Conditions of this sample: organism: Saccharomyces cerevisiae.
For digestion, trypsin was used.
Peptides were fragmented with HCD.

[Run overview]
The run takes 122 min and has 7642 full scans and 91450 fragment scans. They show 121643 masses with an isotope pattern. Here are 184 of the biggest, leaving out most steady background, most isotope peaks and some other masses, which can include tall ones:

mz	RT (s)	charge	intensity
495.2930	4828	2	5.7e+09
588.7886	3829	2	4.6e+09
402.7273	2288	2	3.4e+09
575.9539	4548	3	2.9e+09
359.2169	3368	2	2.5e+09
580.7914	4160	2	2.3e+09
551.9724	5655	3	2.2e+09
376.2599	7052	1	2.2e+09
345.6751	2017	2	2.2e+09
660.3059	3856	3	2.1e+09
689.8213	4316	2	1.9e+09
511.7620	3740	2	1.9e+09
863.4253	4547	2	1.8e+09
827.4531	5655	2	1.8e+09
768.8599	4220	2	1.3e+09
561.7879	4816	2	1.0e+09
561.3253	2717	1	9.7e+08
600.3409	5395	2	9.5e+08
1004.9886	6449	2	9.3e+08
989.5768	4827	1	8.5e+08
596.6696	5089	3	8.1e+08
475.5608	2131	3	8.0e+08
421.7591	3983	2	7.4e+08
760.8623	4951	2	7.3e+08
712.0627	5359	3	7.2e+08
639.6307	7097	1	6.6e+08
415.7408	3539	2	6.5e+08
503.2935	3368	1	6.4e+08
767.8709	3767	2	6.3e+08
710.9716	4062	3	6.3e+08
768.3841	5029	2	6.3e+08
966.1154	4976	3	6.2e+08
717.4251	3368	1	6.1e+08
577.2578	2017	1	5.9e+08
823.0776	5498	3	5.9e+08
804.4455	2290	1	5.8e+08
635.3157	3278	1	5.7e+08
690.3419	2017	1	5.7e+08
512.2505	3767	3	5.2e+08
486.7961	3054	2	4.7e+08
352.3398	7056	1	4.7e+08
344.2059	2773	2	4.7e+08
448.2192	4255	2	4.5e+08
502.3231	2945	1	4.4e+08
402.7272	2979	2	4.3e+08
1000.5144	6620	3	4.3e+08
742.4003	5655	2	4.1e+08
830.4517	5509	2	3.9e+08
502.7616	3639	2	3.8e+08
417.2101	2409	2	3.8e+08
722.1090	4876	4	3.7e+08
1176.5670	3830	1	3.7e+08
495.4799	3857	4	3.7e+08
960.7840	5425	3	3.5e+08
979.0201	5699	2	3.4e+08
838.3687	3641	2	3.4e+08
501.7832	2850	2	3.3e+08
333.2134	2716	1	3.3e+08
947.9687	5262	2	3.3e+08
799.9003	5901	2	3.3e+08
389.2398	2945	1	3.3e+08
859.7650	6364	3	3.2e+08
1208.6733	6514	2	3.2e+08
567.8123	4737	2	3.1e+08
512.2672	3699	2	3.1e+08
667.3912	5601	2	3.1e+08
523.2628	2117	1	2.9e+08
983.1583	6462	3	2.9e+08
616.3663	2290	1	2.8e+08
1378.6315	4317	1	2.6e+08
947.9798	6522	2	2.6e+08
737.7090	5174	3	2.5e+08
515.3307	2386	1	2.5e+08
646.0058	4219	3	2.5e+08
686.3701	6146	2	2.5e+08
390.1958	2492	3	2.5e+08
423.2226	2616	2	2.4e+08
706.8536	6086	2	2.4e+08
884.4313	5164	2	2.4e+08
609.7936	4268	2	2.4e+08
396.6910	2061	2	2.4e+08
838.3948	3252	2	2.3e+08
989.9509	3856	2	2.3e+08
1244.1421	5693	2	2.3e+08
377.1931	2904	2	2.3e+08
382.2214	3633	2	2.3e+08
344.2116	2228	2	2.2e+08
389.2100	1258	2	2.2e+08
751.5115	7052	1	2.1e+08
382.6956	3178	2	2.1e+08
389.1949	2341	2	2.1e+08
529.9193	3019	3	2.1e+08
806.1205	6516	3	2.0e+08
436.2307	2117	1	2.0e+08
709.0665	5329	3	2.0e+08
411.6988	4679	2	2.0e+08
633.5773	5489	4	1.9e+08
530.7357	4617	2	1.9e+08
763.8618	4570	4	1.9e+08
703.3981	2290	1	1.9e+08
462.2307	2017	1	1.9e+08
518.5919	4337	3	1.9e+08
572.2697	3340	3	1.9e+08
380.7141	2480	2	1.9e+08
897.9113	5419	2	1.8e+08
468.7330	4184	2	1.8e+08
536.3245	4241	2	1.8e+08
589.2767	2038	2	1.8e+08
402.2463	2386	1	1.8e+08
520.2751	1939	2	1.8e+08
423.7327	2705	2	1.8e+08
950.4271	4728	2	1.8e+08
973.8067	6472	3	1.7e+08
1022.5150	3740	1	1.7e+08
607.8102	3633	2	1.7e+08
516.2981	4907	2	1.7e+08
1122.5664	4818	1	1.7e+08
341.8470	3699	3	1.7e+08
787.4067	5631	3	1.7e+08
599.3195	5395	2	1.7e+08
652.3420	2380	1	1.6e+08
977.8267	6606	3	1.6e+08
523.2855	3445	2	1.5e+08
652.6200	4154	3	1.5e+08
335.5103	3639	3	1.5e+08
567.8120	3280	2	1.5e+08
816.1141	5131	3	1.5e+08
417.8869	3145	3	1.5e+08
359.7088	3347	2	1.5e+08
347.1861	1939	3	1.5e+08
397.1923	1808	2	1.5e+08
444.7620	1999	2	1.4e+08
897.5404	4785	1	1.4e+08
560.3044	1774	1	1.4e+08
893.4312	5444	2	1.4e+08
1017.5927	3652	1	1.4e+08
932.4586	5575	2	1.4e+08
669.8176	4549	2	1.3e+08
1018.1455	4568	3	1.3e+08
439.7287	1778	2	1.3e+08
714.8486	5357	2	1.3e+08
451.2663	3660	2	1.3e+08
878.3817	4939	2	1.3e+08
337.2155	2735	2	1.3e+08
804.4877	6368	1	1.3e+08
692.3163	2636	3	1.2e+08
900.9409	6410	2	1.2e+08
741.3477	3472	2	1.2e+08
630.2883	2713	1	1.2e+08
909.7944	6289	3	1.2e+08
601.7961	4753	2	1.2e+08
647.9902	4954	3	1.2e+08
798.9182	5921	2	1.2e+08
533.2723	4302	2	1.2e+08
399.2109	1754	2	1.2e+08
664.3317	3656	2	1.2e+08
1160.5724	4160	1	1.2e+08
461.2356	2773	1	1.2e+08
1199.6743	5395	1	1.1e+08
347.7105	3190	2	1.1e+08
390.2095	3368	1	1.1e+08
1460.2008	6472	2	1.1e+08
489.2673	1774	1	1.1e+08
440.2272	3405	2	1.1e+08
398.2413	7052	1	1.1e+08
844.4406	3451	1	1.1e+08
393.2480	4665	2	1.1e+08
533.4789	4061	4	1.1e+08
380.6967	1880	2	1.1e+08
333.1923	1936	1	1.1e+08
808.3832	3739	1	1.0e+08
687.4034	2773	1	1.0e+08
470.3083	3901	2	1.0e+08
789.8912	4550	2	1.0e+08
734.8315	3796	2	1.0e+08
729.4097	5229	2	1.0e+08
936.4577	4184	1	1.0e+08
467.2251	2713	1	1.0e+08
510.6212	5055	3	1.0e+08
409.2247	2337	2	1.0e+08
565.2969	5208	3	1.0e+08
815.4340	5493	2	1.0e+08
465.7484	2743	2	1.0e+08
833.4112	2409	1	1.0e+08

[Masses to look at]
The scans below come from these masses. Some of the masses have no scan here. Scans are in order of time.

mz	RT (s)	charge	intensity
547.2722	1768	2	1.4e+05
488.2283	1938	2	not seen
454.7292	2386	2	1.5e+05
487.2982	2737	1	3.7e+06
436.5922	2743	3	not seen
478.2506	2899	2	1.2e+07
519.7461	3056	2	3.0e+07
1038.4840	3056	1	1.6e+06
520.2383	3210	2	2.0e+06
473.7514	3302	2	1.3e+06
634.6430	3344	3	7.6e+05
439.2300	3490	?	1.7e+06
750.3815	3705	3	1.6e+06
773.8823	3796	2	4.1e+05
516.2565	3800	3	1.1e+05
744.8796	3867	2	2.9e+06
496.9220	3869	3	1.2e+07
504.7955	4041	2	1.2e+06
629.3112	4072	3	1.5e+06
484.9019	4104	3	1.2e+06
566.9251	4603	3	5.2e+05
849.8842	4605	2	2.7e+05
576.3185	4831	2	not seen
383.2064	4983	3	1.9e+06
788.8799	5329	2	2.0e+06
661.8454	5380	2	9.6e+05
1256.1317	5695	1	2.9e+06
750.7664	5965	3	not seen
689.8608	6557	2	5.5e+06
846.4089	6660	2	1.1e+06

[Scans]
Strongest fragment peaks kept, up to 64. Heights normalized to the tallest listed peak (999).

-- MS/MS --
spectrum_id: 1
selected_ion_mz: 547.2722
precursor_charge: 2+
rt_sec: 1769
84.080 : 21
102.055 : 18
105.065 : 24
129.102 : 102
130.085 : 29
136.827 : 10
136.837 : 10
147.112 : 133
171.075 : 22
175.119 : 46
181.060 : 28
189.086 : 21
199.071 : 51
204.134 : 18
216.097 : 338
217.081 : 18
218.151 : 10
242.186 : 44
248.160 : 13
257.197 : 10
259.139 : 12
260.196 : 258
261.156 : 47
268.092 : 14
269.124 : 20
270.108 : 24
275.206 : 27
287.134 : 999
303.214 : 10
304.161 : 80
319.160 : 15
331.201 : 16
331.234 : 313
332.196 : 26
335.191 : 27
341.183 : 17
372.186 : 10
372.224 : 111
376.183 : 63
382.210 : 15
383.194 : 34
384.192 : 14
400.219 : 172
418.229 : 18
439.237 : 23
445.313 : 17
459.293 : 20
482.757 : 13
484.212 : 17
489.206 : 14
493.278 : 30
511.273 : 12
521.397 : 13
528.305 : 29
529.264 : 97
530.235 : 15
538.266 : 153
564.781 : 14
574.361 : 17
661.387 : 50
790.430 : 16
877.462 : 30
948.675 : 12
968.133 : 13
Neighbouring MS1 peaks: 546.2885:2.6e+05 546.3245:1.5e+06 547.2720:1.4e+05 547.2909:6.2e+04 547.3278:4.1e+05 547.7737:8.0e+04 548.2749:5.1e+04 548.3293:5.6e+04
Likeliest peptide: ESSESEAVKK, very high
Annotation: 147.112 -> y1+, 275.206 -> y2+, 445.313 -> y4+, 574.361 -> y5+, 661.387 -> y6+, 331.201 -> y6++, 790.430 -> y7+, 877.462 -> y8+, 439.237 -> y8++, 482.757 -> y9++, 217.081 -> b2+, 129.102 -> y1-H2O+, 130.085 -> y1-NH3+, 257.197 -> y2-H2O+, 199.071 -> b2-H2O+, 102.055 -> a1+, 189.086 -> a2+, 538.266 -> precursor-H2O++, 84.080 -> imm K-NH3

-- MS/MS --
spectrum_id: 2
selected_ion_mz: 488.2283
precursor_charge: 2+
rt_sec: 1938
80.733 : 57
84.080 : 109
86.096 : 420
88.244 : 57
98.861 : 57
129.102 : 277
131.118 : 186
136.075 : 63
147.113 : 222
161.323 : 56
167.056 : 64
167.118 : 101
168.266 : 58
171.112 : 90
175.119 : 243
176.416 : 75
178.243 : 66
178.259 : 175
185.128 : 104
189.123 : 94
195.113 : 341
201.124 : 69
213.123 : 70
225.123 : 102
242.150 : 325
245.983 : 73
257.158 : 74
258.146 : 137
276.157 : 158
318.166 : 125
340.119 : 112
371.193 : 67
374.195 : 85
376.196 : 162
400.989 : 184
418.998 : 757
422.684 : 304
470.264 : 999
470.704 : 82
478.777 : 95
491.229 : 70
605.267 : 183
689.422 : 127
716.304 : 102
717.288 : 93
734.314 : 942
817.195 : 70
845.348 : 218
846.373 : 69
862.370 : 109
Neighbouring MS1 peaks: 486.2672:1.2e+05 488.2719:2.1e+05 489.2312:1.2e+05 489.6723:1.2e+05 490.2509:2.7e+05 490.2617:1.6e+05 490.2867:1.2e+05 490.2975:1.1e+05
Likeliest peptide: LQENDSNR, very high
Annotation: 175.119 -> y1+, 376.196 -> y3+, 491.229 -> y4+, 605.267 -> y5+, 734.314 -> y6+, 862.370 -> y7+, 242.150 -> b2+, 371.193 -> b3+, 716.304 -> y6-H2O+, 717.288 -> y6-NH3+, 845.348 -> y7-NH3+, 422.684 -> y7-H2O++, 225.123 -> b2-NH3+, 86.096 -> imm L/I

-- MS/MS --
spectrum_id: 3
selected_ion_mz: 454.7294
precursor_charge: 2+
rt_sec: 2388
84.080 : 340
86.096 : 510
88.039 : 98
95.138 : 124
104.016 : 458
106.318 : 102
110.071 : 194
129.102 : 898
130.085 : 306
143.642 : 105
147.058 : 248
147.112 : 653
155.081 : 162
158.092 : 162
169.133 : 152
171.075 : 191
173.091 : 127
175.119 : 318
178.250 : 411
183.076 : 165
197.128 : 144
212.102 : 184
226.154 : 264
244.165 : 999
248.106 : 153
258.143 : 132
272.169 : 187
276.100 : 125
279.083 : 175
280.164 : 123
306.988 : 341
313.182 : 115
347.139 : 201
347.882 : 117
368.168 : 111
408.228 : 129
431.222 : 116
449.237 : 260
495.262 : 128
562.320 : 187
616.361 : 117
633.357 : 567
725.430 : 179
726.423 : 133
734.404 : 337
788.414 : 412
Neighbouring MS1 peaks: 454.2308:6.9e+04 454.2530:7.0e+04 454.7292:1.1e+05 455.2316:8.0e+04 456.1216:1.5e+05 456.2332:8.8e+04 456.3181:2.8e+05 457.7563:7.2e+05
Likeliest peptide: C[+71.0371]TAIGSGTK, high
Annotation: 147.112 -> y1+, 449.237 -> y5+, 562.320 -> y6+, 633.357 -> y7+, 734.404 -> y8+, 276.100 -> b2+, 347.139 -> b3+, 129.102 -> y1-H2O+, 130.085 -> y1-NH3+, 431.222 -> y5-H2O+, 147.058 -> a1+, 248.106 -> a2+, 258.143 -> internal IGS, 84.080 -> imm K-NH3, 86.096 -> imm L/I

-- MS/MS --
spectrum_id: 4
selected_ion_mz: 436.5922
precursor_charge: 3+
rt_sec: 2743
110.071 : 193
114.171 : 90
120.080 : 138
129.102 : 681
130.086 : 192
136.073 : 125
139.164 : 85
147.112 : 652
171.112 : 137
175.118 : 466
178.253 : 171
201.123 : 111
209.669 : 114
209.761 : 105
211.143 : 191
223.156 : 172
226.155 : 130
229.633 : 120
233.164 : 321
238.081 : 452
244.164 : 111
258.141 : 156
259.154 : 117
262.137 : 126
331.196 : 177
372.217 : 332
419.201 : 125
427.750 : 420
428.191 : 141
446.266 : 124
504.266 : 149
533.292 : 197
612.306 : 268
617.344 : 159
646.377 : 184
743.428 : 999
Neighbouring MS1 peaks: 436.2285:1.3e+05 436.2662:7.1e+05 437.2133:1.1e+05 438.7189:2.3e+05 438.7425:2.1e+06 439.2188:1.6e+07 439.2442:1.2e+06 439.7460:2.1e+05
Likeliest peptide: unknown

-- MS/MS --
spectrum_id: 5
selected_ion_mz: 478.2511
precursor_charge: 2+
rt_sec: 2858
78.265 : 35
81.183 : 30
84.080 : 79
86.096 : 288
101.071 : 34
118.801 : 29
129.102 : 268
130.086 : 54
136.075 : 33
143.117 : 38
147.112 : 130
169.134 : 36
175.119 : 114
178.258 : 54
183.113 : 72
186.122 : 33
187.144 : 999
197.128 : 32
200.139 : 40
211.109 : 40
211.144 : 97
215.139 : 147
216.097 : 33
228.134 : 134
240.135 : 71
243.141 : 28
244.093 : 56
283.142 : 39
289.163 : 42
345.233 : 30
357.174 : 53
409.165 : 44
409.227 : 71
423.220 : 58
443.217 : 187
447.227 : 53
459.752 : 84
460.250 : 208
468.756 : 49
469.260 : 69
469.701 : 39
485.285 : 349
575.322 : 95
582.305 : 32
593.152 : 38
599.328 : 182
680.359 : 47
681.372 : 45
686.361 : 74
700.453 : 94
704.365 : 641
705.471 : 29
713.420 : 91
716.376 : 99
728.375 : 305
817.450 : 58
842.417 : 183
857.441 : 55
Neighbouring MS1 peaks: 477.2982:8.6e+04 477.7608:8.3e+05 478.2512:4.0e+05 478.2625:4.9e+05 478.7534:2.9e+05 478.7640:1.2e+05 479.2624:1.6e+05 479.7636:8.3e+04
Likeliest peptide: INENPVNR, very high
Annotation: 175.119 -> y1+, 289.163 -> y2+, 485.285 -> y4+, 243.141 -> y4++, 599.328 -> y5+, 728.375 -> y6+, 842.417 -> y7+, 228.134 -> b2+, 357.174 -> b3+, 582.305 -> y5-NH3+, 211.109 -> b2-NH3+, 200.139 -> a2+, 86.096 -> imm L/I

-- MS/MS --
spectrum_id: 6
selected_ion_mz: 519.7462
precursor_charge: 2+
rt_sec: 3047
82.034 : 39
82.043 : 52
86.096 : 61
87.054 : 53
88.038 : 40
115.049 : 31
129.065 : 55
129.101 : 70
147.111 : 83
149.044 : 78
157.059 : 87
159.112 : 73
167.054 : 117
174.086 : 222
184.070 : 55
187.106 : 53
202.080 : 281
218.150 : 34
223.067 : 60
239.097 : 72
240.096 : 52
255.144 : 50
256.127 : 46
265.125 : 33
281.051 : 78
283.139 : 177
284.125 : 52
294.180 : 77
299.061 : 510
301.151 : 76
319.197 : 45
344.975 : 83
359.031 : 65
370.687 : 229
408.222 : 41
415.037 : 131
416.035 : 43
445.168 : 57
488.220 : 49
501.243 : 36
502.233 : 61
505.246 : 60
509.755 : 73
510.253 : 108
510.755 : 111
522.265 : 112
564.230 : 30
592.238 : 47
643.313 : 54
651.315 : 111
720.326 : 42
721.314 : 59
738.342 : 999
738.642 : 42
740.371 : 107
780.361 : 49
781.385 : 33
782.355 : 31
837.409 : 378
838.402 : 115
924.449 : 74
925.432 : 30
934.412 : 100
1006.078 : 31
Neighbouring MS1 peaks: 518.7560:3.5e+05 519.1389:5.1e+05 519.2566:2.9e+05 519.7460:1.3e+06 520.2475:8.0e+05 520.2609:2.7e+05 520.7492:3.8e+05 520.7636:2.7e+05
Likeliest peptide: NSVSENNFK, very high
Annotation: 147.111 -> y1+, 294.180 -> y2+, 408.222 -> y3+, 522.265 -> y4+, 651.315 -> y5+, 738.342 -> y6+, 837.409 -> y7+, 924.449 -> y8+, 202.080 -> b2+, 301.151 -> b3+, 129.101 -> y1-H2O+, 505.246 -> y4-NH3+, 720.326 -> y6-H2O+, 721.314 -> y6-NH3+, 184.070 -> b2-H2O+, 283.139 -> b3-H2O+, 284.125 -> b3-NH3+, 87.054 -> a1+, 174.086 -> a2+, 159.112 -> internal SV-CO, 187.106 -> internal SV, 445.168 -> internal SENN

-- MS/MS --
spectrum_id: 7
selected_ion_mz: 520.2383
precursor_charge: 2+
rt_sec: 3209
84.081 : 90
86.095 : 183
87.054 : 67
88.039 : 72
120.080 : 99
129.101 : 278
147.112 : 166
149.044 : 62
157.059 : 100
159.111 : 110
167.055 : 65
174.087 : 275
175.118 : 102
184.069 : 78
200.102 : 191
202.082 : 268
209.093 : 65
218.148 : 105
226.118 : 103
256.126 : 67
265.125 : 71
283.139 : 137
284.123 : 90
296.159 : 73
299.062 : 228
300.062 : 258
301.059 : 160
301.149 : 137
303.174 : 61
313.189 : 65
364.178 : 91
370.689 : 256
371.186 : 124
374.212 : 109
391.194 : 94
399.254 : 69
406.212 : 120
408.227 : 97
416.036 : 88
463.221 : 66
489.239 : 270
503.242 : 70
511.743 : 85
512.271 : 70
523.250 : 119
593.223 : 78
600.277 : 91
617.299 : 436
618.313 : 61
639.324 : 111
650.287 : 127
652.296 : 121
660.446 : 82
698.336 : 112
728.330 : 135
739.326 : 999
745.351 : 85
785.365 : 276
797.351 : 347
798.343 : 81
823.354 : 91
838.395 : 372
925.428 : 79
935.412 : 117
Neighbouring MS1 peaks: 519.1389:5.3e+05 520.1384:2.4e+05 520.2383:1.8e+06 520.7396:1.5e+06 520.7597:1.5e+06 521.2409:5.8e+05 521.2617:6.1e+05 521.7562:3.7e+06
Relative to scan 6, the neutral mass is about 0.98 Da heavier. The peaks in common include that scan's b2+, b3+, y1+ and y3+. Moved by the same mass: that scan's y4+ to 523.250, y5+ to 652.296, y6+ to 739.326, y7+ to 838.395, y8+ to 925.428.
Likeliest peptide: NSVSEN[+0.9840]NFK, high
Annotation: 147.112 -> y1+, 408.227 -> y3+, 523.250 -> y4+, 652.296 -> y5+, 739.326 -> y6+, 838.395 -> y7+, 925.428 -> y8+, 463.221 -> y8++, 202.082 -> b2+, 301.149 -> b3+, 129.101 -> y1-H2O+, 391.194 -> y3-NH3+, 184.069 -> b2-H2O+, 283.139 -> b3-H2O+, 284.123 -> b3-NH3+, 87.054 -> a1+, 174.087 -> a2+, 84.081 -> imm K-NH3, 120.080 -> imm F

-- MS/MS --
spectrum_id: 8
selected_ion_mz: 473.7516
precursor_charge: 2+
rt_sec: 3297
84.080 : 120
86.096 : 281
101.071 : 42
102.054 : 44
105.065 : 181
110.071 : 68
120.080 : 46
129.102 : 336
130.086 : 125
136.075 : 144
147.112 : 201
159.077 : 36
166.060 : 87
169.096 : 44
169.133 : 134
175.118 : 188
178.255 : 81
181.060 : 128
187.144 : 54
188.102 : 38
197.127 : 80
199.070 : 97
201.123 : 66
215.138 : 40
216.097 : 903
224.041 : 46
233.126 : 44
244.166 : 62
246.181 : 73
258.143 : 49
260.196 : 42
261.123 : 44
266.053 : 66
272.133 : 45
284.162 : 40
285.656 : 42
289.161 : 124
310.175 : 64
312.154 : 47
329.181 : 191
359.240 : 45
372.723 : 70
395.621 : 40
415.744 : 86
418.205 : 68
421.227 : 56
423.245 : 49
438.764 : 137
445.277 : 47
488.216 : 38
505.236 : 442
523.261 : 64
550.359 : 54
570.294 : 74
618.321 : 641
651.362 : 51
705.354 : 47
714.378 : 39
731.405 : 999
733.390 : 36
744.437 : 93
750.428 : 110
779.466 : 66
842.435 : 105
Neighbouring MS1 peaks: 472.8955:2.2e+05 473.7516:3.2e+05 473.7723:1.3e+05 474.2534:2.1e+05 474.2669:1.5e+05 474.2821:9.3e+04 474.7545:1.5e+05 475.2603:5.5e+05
Likeliest peptide: SQLLSENR, very high
Annotation: 175.118 -> y1+, 289.161 -> y2+, 418.205 -> y3+, 505.236 -> y4+, 618.321 -> y5+, 731.405 -> y6+, 216.097 -> b2+, 329.181 -> b3+, 272.133 -> y2-NH3+, 714.378 -> y6-NH3+, 842.435 -> y7-NH3+, 421.227 -> y7-H2O++, 199.070 -> b2-NH3+, 312.154 -> b3-NH3+, 188.102 -> a2+, 201.123 -> internal LS, 86.096 -> imm L/I, 101.071 -> imm Q, 102.054 -> imm E

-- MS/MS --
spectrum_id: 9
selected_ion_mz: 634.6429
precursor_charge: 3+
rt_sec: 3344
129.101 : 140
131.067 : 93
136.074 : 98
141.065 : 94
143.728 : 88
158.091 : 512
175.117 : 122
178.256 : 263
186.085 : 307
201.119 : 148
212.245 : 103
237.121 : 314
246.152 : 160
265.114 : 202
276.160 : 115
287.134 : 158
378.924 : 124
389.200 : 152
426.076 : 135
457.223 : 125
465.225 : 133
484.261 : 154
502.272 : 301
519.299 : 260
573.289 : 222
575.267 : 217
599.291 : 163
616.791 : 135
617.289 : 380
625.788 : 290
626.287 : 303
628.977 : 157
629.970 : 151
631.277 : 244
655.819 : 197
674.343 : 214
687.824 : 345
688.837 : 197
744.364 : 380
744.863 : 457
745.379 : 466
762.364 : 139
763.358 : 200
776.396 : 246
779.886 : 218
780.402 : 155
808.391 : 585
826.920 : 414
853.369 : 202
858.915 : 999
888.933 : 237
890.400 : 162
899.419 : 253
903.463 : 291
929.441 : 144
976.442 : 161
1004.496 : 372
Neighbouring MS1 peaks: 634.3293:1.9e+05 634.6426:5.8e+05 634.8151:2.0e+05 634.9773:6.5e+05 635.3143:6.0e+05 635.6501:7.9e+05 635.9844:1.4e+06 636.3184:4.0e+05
Likeliest peptide: NATGALLNM[+15.9949]THSEENRK, very high
Annotation: 762.364 -> y6+, 899.419 -> y7+, 631.277 -> y10++, 687.824 -> y11++, 744.364 -> y12++, 779.886 -> y13++, 808.391 -> y14++, 858.915 -> y15++, 186.085 -> b2+, 287.134 -> b3+, 129.101 -> y1-H2O+, 655.819 -> y11-CH4SO++, 776.396 -> y14-CH4SO++, 826.920 -> y15-CH4SO++, 158.091 -> a2+, 628.977 -> precursor-NH3+++, 744.863 -> y12++ isotope

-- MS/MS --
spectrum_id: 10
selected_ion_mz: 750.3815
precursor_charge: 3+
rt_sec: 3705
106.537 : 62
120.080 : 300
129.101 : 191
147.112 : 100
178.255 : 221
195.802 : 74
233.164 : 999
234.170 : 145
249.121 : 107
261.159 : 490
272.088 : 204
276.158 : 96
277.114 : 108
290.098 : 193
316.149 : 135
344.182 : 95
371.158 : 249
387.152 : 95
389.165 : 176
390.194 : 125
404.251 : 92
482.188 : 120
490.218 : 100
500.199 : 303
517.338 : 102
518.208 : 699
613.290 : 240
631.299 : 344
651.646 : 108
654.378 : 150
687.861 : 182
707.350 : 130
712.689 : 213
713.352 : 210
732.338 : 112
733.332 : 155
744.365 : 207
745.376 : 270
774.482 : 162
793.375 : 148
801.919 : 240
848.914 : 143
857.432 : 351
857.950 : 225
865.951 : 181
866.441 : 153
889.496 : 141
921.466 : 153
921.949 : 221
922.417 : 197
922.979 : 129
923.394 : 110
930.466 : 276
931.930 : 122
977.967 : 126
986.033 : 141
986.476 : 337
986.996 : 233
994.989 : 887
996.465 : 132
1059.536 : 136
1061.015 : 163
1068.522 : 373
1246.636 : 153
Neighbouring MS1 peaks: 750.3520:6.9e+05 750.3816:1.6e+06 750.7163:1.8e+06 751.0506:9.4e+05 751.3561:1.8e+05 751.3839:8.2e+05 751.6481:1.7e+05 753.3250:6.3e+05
Likeliest peptide: none found

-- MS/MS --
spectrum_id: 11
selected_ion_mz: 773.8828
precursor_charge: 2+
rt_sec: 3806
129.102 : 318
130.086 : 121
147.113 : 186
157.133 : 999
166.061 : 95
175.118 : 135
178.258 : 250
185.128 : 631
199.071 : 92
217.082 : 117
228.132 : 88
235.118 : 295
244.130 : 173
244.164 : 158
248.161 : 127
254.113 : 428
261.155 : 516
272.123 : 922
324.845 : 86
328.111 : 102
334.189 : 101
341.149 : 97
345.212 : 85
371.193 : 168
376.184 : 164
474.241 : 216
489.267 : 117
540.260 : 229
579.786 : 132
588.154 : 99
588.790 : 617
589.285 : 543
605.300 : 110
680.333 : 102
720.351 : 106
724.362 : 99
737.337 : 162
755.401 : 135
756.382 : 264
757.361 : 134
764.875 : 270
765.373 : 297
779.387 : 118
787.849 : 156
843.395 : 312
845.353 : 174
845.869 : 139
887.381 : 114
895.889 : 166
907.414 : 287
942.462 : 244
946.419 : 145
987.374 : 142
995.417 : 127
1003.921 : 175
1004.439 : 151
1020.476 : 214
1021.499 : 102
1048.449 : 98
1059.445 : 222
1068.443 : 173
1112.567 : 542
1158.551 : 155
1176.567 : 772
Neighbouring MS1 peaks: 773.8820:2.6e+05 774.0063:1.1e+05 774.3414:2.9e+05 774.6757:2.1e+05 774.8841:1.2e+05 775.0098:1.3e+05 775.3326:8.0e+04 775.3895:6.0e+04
Likeliest peptide: [+42.0106]-TQVPHVYTM[+15.9949]SPTK, high
Annotation: 147.113 -> y1+, 248.161 -> y2+, 345.212 -> y3+, 680.333 -> y6+, 843.395 -> y7+, 942.462 -> y8+, 540.260 -> y9++, 1176.567 -> y10+, 588.790 -> y10++, 272.123 -> b2+, 371.193 -> b3+, 605.300 -> b5+, 129.102 -> y1-H2O+, 130.086 -> y1-NH3+, 1112.567 -> y10-CH4SO+, 1158.551 -> y10-H2O+, 579.786 -> y10-H2O++, 254.113 -> b2-H2O+, 244.130 -> a2+, 764.875 -> precursor-H2O++, 765.373 -> precursor-NH3++, 334.189 -> internal VPH

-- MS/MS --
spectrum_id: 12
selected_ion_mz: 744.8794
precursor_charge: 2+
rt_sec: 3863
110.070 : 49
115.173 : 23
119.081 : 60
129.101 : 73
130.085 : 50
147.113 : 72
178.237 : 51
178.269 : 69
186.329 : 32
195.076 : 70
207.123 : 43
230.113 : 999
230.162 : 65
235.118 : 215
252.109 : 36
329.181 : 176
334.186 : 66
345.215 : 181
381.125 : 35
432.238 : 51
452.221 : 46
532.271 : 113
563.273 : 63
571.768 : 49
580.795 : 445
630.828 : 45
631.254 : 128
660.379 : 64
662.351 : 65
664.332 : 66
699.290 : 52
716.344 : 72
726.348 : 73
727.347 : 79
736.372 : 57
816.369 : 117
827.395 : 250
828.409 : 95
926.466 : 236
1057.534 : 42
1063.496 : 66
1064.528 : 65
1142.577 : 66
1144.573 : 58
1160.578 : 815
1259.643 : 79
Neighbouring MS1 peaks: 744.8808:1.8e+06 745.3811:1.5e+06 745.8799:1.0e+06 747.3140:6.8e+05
Likeliest peptide: TQVPHVYTMSPTK, very high
Annotation: 147.113 -> y1+, 345.215 -> y3+, 432.238 -> y4+, 664.332 -> y6+, 827.395 -> y7+, 532.271 -> y9++, 1160.578 -> y10+, 580.795 -> y10++, 1259.643 -> y11+, 230.113 -> b2+, 329.181 -> b3+, 662.351 -> b6+, 926.466 -> b8+, 1057.534 -> b9+, 129.101 -> y1-H2O+, 130.085 -> y1-NH3+, 1142.577 -> y10-H2O+, 736.372 -> precursor-NH3++, 207.123 -> internal PH-CO, 235.118 -> internal PH, 334.186 -> internal VPH, 110.070 -> imm H

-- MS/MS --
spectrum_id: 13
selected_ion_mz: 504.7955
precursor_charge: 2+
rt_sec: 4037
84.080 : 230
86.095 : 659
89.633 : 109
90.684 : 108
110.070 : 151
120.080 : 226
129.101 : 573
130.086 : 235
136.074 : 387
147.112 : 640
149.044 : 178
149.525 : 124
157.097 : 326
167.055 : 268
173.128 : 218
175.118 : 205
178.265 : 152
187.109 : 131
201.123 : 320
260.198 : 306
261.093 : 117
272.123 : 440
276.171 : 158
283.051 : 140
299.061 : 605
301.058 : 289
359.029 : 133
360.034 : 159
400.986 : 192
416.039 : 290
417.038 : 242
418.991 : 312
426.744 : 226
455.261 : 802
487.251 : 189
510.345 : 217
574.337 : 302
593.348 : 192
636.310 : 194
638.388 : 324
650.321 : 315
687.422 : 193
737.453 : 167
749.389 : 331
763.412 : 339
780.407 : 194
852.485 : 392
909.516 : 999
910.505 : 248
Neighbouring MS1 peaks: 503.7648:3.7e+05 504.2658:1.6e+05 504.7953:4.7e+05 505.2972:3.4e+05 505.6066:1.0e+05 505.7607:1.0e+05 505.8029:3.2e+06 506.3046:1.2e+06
Likeliest peptide: VGDVQHIIK, very high
Annotation: 147.112 -> y1+, 260.198 -> y2+, 510.345 -> y4+, 638.388 -> y5+, 737.453 -> y6+, 852.485 -> y7+, 426.744 -> y7++, 909.516 -> y8+, 455.261 -> y8++, 157.097 -> b2+, 272.123 -> b3+, 636.310 -> b6+, 749.389 -> b7+, 130.086 -> y1-NH3+, 129.101 -> a2+, 84.080 -> imm K-NH3, 86.095 -> imm L/I, 110.070 -> imm H

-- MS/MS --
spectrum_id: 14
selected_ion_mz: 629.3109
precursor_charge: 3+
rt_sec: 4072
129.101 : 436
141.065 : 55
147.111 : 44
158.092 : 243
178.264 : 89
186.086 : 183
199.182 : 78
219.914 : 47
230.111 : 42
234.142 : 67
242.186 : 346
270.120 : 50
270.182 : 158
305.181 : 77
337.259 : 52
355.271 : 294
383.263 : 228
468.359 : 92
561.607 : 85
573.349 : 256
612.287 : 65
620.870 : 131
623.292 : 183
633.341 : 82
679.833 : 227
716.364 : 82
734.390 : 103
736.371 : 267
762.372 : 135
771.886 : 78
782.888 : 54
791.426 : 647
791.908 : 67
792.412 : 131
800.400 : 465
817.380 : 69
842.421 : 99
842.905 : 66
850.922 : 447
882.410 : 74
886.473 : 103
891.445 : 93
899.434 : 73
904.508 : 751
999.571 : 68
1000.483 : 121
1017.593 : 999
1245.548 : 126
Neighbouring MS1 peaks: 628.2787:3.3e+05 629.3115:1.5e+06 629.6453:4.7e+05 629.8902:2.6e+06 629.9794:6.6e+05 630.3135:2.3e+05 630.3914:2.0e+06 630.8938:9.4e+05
Relative to scan 9, this peptide measures about 16.00 Da lighter. Recurring here: that scan's b2+, y6+ and y7+. Shifted by that mass, divided by the ion's charge: scan 9's y10++ to 623.292, y11++ to 679.833, y12++ to 736.371, y13++ to 771.886, y14++ to 800.400.
Likeliest peptide: NATGALLNMTHSEENRK, very high
Annotation: 147.111 -> y1+, 762.372 -> y6+, 899.434 -> y7+, 1000.483 -> y8+, 1245.548 -> y10+, 623.292 -> y10++, 679.833 -> y11++, 736.371 -> y12++, 771.886 -> y13++, 800.400 -> y14++, 850.922 -> y15++, 186.086 -> b2+, 129.101 -> y1-H2O+, 882.410 -> y7-NH3+, 842.421 -> y15-NH3++, 158.092 -> a2+

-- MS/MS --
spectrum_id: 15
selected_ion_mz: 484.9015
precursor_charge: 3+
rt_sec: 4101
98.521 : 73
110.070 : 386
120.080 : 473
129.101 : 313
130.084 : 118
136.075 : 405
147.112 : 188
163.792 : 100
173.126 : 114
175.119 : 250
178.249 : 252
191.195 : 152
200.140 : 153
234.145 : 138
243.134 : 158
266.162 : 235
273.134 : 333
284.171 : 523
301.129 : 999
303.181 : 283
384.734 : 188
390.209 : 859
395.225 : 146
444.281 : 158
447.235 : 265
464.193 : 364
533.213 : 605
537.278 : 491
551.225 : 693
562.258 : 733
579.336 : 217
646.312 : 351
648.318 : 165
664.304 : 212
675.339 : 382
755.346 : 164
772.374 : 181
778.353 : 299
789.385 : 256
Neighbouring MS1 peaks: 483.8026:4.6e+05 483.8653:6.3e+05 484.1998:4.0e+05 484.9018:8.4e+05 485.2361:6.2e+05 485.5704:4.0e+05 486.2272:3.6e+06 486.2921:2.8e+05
Likeliest peptide: HYYSLNIDYHK, very high
Annotation: 147.112 -> y1+, 284.171 -> y2+, 447.235 -> y3+, 562.258 -> y4+, 675.339 -> y5+, 789.385 -> y6+, 301.129 -> b2+, 464.193 -> b3+, 551.225 -> b4+, 664.304 -> b5+, 778.353 -> b6+, 129.101 -> y1-H2O+, 130.084 -> y1-NH3+, 266.162 -> y2-H2O+, 772.374 -> y6-NH3+, 533.213 -> b4-H2O+, 273.134 -> a2+, 110.070 -> imm H, 136.075 -> imm Y

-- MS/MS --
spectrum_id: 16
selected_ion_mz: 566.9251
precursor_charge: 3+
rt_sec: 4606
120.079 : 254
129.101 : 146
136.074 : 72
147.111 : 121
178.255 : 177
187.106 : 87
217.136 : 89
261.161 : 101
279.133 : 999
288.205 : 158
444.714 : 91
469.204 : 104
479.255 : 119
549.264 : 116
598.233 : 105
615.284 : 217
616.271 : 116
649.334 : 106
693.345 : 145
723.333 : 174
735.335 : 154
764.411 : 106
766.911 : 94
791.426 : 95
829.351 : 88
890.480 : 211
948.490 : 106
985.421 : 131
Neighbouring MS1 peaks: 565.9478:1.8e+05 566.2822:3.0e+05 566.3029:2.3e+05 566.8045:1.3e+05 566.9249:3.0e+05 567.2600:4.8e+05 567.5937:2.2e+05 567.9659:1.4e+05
Likeliest peptide: DNKEQVDFDEFANK, very high
Annotation: 147.111 -> y1+, 261.161 -> y2+, 479.255 -> y4+, 723.333 -> y6+, 985.421 -> y8+, 735.335 -> y12++, 615.284 -> b5+, 829.351 -> b7+, 129.101 -> y1-H2O+, 469.204 -> b4-H2O+, 598.233 -> b5-NH3+, 120.079 -> imm F

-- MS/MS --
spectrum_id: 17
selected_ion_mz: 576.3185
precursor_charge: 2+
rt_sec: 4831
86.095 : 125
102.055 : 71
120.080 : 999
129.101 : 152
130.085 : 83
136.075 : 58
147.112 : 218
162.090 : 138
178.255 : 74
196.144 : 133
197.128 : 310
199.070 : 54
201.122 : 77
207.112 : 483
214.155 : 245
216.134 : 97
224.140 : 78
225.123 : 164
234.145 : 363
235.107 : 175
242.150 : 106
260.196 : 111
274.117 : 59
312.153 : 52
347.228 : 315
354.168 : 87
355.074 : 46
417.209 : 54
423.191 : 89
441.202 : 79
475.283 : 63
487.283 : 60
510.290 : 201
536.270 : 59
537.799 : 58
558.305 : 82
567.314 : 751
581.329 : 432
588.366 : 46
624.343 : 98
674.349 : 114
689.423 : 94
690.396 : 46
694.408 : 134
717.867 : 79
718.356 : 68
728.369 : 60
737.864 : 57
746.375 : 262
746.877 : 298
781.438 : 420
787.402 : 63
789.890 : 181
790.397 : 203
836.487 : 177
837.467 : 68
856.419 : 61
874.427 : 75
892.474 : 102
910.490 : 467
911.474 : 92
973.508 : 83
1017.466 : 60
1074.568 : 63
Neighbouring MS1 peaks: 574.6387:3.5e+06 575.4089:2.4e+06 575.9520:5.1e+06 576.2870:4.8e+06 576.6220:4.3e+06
Likeliest peptide: QLESIAYSLK, very high
Annotation: 147.112 -> y1+, 260.196 -> y2+, 347.228 -> y3+, 510.290 -> y4+, 581.329 -> y5+, 694.408 -> y6+, 781.438 -> y7+, 910.490 -> y8+, 242.150 -> b2+, 129.101 -> y1-H2O+, 130.085 -> y1-NH3+, 892.474 -> y8-H2O+, 224.140 -> b2-H2O+, 225.123 -> b2-NH3+, 354.168 -> b3-NH3+, 441.202 -> b4-NH3+, 624.343 -> b6-H2O+, 787.402 -> b7-H2O+, 874.427 -> b8-H2O+, 214.155 -> a2+, 567.314 -> precursor-H2O++, 201.122 -> internal SI, 207.112 -> internal AY-CO, 235.107 -> internal AY, 86.095 -> imm L/I, 102.055 -> imm E, 136.075 -> imm Y

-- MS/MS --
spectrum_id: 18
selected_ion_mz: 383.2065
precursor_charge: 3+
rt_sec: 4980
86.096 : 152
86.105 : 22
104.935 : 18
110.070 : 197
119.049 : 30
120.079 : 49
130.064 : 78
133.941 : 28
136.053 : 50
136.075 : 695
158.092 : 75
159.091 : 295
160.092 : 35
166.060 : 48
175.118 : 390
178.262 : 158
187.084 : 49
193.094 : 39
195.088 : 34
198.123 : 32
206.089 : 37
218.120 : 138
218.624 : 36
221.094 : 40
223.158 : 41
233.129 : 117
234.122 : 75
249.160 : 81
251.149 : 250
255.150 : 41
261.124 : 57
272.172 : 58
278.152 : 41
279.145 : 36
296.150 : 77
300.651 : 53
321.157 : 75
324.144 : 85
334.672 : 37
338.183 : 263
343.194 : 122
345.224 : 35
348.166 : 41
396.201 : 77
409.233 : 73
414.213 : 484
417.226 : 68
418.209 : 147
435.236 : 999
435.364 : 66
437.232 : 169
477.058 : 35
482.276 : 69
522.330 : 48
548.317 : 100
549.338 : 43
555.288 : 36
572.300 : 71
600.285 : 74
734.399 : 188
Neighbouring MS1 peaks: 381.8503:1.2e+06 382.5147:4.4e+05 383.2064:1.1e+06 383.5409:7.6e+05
Likeliest peptide: YLHWIPYR, very high
Annotation: 175.118 -> y1+, 338.183 -> y2+, 435.236 -> y3+, 218.120 -> y3++, 548.317 -> y4+, 734.399 -> y5+, 414.213 -> b3+, 600.285 -> b4+, 300.651 -> b4++, 158.092 -> y1-NH3+, 321.157 -> y2-NH3+, 417.226 -> y3-H2O+, 418.209 -> y3-NH3+, 396.201 -> b3-H2O+, 249.160 -> a2+, 572.300 -> a4+, 233.129 -> internal PY-CO, 251.149 -> internal LH, 261.124 -> internal PY, 296.150 -> internal HW-CO, 324.144 -> internal HW, 437.232 -> internal LHW, 86.096 -> imm L/I, 110.070 -> imm H, 136.075 -> imm Y, 159.091 -> imm W, 160.092 -> imm W isotope, 218.624 -> y3++ isotope

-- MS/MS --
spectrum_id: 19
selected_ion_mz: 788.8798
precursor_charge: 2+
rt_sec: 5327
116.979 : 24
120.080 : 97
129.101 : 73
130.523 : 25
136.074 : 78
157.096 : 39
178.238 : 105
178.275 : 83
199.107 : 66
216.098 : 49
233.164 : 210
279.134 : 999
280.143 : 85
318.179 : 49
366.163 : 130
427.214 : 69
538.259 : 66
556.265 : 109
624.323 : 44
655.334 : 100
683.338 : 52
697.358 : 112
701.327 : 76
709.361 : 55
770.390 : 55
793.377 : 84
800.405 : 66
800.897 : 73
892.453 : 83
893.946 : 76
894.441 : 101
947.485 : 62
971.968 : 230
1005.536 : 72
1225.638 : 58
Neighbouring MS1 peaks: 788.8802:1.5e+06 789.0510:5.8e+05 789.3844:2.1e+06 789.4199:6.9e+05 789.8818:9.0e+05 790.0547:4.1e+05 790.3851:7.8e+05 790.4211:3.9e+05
Likeliest peptide: EKDTNIVFYTSPY, high
Annotation: 279.134 -> y2+, 366.163 -> y3+, 800.405 -> b7+, 947.485 -> b8+, 683.338 -> b6-H2O+, 120.080 -> imm F, 136.074 -> imm Y

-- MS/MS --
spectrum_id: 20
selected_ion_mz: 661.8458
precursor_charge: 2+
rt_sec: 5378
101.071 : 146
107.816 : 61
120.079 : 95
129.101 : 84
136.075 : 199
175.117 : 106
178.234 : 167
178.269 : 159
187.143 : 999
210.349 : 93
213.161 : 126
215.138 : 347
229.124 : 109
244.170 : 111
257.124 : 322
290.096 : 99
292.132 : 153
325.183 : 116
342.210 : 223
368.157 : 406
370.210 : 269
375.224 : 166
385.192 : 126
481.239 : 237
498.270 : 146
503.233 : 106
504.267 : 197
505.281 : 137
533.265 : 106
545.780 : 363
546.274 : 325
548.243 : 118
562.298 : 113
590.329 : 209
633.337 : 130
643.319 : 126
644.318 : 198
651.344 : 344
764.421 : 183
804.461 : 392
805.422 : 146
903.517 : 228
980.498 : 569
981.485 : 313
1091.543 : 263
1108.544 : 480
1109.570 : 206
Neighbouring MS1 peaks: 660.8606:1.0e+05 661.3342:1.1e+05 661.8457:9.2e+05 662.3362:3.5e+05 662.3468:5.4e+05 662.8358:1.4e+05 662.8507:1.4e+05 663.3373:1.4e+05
Likeliest peptide: TLQSELFEVEK, very high
Annotation: 375.224 -> y3+, 504.267 -> y4+, 651.344 -> y5+, 764.421 -> y6+, 980.498 -> y8+, 1108.544 -> y9+, 215.138 -> b2+, 129.101 -> y1-H2O+, 1091.543 -> y9-NH3+, 545.780 -> y9-H2O++, 546.274 -> y9-NH3++, 325.183 -> b3-H2O+, 187.143 -> a2+, 101.071 -> imm Q, 120.079 -> imm F

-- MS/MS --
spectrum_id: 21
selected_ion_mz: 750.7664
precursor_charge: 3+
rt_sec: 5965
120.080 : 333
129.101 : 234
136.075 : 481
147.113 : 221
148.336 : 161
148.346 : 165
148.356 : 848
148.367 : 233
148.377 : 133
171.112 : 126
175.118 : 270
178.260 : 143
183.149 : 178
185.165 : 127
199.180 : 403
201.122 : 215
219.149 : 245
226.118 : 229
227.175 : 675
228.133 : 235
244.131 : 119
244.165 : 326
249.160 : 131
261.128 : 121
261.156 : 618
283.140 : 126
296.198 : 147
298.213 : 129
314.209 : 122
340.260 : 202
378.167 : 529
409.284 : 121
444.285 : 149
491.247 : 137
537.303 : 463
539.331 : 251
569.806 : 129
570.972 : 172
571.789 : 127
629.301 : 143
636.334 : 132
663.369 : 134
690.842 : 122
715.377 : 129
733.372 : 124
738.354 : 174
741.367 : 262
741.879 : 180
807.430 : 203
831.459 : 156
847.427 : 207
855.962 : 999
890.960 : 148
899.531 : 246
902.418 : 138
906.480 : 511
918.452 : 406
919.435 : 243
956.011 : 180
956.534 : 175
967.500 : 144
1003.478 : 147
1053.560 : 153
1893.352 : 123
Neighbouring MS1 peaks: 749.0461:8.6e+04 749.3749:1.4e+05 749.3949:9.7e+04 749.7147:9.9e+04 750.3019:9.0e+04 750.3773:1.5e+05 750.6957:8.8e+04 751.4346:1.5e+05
Likeliest peptide: ILIVTPGAGVGGLSHTLATTFPK, high
Annotation: 147.113 -> y1+, 244.165 -> y2+, 807.430 -> y17++, 855.962 -> y18++, 906.480 -> y19++, 956.011 -> y20++, 227.175 -> b2+, 340.260 -> b3+, 129.101 -> y1-H2O+, 199.180 -> a2+, 226.118 -> internal PGA, 228.133 -> internal AGV, 283.140 -> internal PGAG, 296.198 -> internal IVT-H2O, 314.209 -> internal IVT, 120.080 -> imm F

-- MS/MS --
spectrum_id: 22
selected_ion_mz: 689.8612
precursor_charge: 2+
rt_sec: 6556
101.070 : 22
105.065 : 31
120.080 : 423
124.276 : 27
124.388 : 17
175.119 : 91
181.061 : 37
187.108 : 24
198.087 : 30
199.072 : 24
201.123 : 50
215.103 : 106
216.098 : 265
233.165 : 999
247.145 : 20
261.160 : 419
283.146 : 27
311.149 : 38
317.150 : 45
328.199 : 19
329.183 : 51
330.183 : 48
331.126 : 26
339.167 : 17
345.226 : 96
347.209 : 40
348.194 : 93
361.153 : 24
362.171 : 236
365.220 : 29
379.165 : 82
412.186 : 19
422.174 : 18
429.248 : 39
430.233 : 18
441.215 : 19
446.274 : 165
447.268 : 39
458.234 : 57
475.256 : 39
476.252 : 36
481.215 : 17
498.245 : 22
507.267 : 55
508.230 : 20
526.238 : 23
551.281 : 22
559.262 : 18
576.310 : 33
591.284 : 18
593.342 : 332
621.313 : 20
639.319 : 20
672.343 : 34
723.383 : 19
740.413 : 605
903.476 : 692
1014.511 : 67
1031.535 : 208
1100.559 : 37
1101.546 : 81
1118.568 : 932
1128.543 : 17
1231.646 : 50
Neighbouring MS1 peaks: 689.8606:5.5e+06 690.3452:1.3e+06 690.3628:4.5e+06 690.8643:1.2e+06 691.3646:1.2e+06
Likeliest peptide: FLSQYFFTGLR, very high
Annotation: 175.119 -> y1+, 345.226 -> y3+, 446.274 -> y4+, 593.342 -> y5+, 740.413 -> y6+, 903.476 -> y7+, 1031.535 -> y8+, 1118.568 -> y9+, 1231.646 -> y10+, 261.160 -> b2+, 348.194 -> b3+, 476.252 -> b4+, 639.319 -> b5+, 328.199 -> y3-NH3+, 429.248 -> y4-NH3+, 723.383 -> y6-NH3+, 1014.511 -> y8-NH3+, 507.267 -> y8-H2O++, 1100.559 -> y9-H2O+, 1101.546 -> y9-NH3+, 330.183 -> b3-H2O+, 233.165 -> a2+, 198.087 -> internal SQ-H2O, 201.123 -> internal LS, 216.098 -> internal SQ, 329.183 -> internal LSQ, 361.153 -> internal SQY-H2O, 379.165 -> internal SQY, 101.070 -> imm Q, 120.080 -> imm F

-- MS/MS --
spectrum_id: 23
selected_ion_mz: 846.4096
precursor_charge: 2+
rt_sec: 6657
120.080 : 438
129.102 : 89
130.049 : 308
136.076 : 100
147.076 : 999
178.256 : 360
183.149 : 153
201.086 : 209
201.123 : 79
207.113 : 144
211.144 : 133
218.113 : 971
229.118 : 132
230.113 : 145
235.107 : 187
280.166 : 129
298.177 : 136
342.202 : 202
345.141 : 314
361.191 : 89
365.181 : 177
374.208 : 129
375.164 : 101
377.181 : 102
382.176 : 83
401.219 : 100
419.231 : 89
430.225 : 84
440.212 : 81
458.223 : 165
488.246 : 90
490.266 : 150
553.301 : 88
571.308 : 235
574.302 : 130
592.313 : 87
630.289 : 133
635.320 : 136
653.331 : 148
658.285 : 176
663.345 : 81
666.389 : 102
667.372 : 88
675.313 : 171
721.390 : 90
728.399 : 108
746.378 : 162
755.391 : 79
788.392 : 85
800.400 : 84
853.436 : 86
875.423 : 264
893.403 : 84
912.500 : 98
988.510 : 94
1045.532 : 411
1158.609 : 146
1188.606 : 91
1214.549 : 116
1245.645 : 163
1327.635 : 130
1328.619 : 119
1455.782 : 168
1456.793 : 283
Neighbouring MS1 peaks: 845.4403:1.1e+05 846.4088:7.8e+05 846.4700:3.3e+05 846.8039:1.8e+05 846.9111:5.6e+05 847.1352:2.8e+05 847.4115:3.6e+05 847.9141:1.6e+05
Likeliest peptide: YAFSALFANDNLFAQ, very high
Annotation: 147.076 -> y1+, 218.113 -> y2+, 365.181 -> y3+, 592.313 -> y5+, 235.107 -> b2+, 382.176 -> b3+, 653.331 -> b6+, 800.400 -> b7+, 1214.549 -> b11+, 1327.635 -> b12+, 130.049 -> y1-NH3+, 201.086 -> y2-NH3+, 635.320 -> b6-H2O+, 853.436 -> b8-H2O+, 207.113 -> a2+, 377.181 -> internal AFSA, 419.231 -> internal FSAL, 120.080 -> imm F, 136.076 -> imm Y

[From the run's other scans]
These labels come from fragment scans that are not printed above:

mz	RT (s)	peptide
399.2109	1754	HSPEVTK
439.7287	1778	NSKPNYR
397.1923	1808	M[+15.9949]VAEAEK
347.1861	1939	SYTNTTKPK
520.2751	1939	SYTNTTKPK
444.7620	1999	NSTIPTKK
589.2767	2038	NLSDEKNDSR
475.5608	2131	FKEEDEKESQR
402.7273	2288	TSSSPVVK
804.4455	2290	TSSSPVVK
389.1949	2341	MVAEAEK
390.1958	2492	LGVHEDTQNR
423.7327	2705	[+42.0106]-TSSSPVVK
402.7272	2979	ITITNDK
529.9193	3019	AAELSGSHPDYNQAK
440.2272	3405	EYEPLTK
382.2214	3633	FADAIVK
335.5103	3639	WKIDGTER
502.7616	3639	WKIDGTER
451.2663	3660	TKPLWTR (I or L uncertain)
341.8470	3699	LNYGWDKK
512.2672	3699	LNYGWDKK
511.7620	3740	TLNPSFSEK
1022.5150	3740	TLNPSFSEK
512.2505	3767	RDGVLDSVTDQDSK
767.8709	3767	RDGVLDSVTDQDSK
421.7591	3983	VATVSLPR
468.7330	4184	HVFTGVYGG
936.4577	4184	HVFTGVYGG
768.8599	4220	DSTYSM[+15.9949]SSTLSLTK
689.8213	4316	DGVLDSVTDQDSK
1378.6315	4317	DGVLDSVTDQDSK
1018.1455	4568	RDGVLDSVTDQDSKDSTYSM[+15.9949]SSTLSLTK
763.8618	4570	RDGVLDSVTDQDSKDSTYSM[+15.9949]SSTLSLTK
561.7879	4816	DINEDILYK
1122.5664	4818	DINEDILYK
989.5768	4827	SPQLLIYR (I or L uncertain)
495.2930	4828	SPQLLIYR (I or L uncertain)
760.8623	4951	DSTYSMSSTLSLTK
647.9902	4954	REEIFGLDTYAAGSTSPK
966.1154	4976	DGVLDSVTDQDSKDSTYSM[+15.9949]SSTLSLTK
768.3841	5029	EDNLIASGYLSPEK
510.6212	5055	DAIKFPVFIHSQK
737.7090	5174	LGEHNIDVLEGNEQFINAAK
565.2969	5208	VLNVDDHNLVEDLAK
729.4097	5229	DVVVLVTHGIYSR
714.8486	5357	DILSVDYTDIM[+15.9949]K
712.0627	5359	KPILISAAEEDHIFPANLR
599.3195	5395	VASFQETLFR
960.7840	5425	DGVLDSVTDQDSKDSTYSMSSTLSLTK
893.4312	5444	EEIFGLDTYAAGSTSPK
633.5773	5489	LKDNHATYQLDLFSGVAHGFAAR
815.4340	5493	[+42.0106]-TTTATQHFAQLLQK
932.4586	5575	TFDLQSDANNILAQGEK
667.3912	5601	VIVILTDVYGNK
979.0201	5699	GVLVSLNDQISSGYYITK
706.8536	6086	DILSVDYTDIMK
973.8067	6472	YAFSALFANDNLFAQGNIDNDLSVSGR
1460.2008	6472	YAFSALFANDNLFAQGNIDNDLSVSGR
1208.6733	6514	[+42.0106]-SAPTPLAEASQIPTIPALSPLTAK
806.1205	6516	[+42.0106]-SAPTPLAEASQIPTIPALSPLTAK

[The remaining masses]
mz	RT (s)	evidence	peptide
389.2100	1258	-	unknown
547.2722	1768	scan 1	ESSESEAVKK
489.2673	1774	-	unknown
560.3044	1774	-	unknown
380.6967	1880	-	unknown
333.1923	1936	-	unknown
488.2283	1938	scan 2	LQENDSNR
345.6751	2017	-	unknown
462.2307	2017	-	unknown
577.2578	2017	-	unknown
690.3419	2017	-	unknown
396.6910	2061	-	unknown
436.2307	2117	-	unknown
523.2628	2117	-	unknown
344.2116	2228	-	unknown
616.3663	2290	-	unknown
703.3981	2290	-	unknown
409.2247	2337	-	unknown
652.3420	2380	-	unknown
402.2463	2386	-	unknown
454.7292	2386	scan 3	C[+71.0371]TAIGSGTK
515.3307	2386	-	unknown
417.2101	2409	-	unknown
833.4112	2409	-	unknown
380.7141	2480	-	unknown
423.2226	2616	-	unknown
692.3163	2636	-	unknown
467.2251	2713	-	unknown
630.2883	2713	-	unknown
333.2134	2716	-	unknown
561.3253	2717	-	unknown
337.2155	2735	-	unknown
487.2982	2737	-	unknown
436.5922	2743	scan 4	unknown
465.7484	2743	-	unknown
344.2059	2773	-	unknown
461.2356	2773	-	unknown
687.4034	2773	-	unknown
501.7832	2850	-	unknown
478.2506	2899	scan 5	INENPVNR
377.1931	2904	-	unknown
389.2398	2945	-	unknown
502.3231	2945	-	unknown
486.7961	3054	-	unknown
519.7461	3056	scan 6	NSVSENNFK
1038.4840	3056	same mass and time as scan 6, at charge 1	NSVSENNFK
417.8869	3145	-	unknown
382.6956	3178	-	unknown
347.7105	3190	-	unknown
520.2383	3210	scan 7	NSVSEN[+0.9840]NFK
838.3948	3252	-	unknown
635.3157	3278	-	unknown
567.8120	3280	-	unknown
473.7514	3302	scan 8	SQLLSENR
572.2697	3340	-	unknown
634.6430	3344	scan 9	NATGALLNM[+15.9949]THSEENRK
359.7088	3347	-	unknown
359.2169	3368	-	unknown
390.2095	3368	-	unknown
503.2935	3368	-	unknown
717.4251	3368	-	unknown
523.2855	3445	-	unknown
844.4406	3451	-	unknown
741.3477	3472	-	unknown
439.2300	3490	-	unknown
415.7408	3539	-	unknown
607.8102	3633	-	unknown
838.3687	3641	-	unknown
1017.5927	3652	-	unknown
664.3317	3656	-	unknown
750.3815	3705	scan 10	unknown
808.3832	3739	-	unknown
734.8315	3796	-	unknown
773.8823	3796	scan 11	[+42.0106]-TQVPHVYTM[+15.9949]SPTK
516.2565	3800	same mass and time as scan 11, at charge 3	[+42.0106]-TQVPHVYTM[+15.9949]SPTK
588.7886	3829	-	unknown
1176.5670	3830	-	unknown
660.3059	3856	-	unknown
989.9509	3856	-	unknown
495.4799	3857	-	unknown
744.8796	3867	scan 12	TQVPHVYTMSPTK
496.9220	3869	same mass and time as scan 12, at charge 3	TQVPHVYTMSPTK
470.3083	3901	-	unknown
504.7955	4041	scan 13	VGDVQHIIK
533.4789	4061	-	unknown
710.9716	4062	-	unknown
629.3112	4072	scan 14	NATGALLNMTHSEENRK
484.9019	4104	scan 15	HYYSLNIDYHK
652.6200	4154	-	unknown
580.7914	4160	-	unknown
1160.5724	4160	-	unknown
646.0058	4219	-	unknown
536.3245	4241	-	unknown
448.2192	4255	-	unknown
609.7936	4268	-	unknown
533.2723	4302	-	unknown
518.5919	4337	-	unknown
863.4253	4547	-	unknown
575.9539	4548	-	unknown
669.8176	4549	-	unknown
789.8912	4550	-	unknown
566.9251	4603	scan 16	DNKEQVDFDEFANK
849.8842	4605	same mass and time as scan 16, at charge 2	DNKEQVDFDEFANK
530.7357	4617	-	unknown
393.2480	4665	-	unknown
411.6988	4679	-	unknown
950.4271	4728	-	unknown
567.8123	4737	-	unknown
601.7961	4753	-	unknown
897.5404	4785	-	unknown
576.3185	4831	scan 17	QLESIAYSLK
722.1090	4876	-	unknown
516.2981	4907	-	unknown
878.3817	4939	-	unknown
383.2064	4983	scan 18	YLHWIPYR
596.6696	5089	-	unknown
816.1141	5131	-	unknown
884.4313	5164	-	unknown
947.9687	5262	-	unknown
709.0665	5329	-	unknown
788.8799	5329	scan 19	EKDTNIVFYTSPY
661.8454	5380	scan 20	TLQSELFEVEK
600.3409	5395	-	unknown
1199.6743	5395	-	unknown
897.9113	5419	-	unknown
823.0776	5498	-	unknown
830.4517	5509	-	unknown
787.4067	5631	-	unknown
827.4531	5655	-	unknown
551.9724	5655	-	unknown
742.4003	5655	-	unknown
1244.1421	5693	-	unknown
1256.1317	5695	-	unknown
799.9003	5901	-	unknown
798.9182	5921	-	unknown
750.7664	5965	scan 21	ILIVTPGAGVGGLSHTLATTFPK
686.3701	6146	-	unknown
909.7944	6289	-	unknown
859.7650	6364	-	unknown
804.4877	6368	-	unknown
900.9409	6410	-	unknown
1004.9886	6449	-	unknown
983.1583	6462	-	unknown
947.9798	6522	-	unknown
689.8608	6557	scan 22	FLSQYFFTGLR
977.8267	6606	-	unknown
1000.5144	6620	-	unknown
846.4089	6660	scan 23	YAFSALFANDNLFAQ
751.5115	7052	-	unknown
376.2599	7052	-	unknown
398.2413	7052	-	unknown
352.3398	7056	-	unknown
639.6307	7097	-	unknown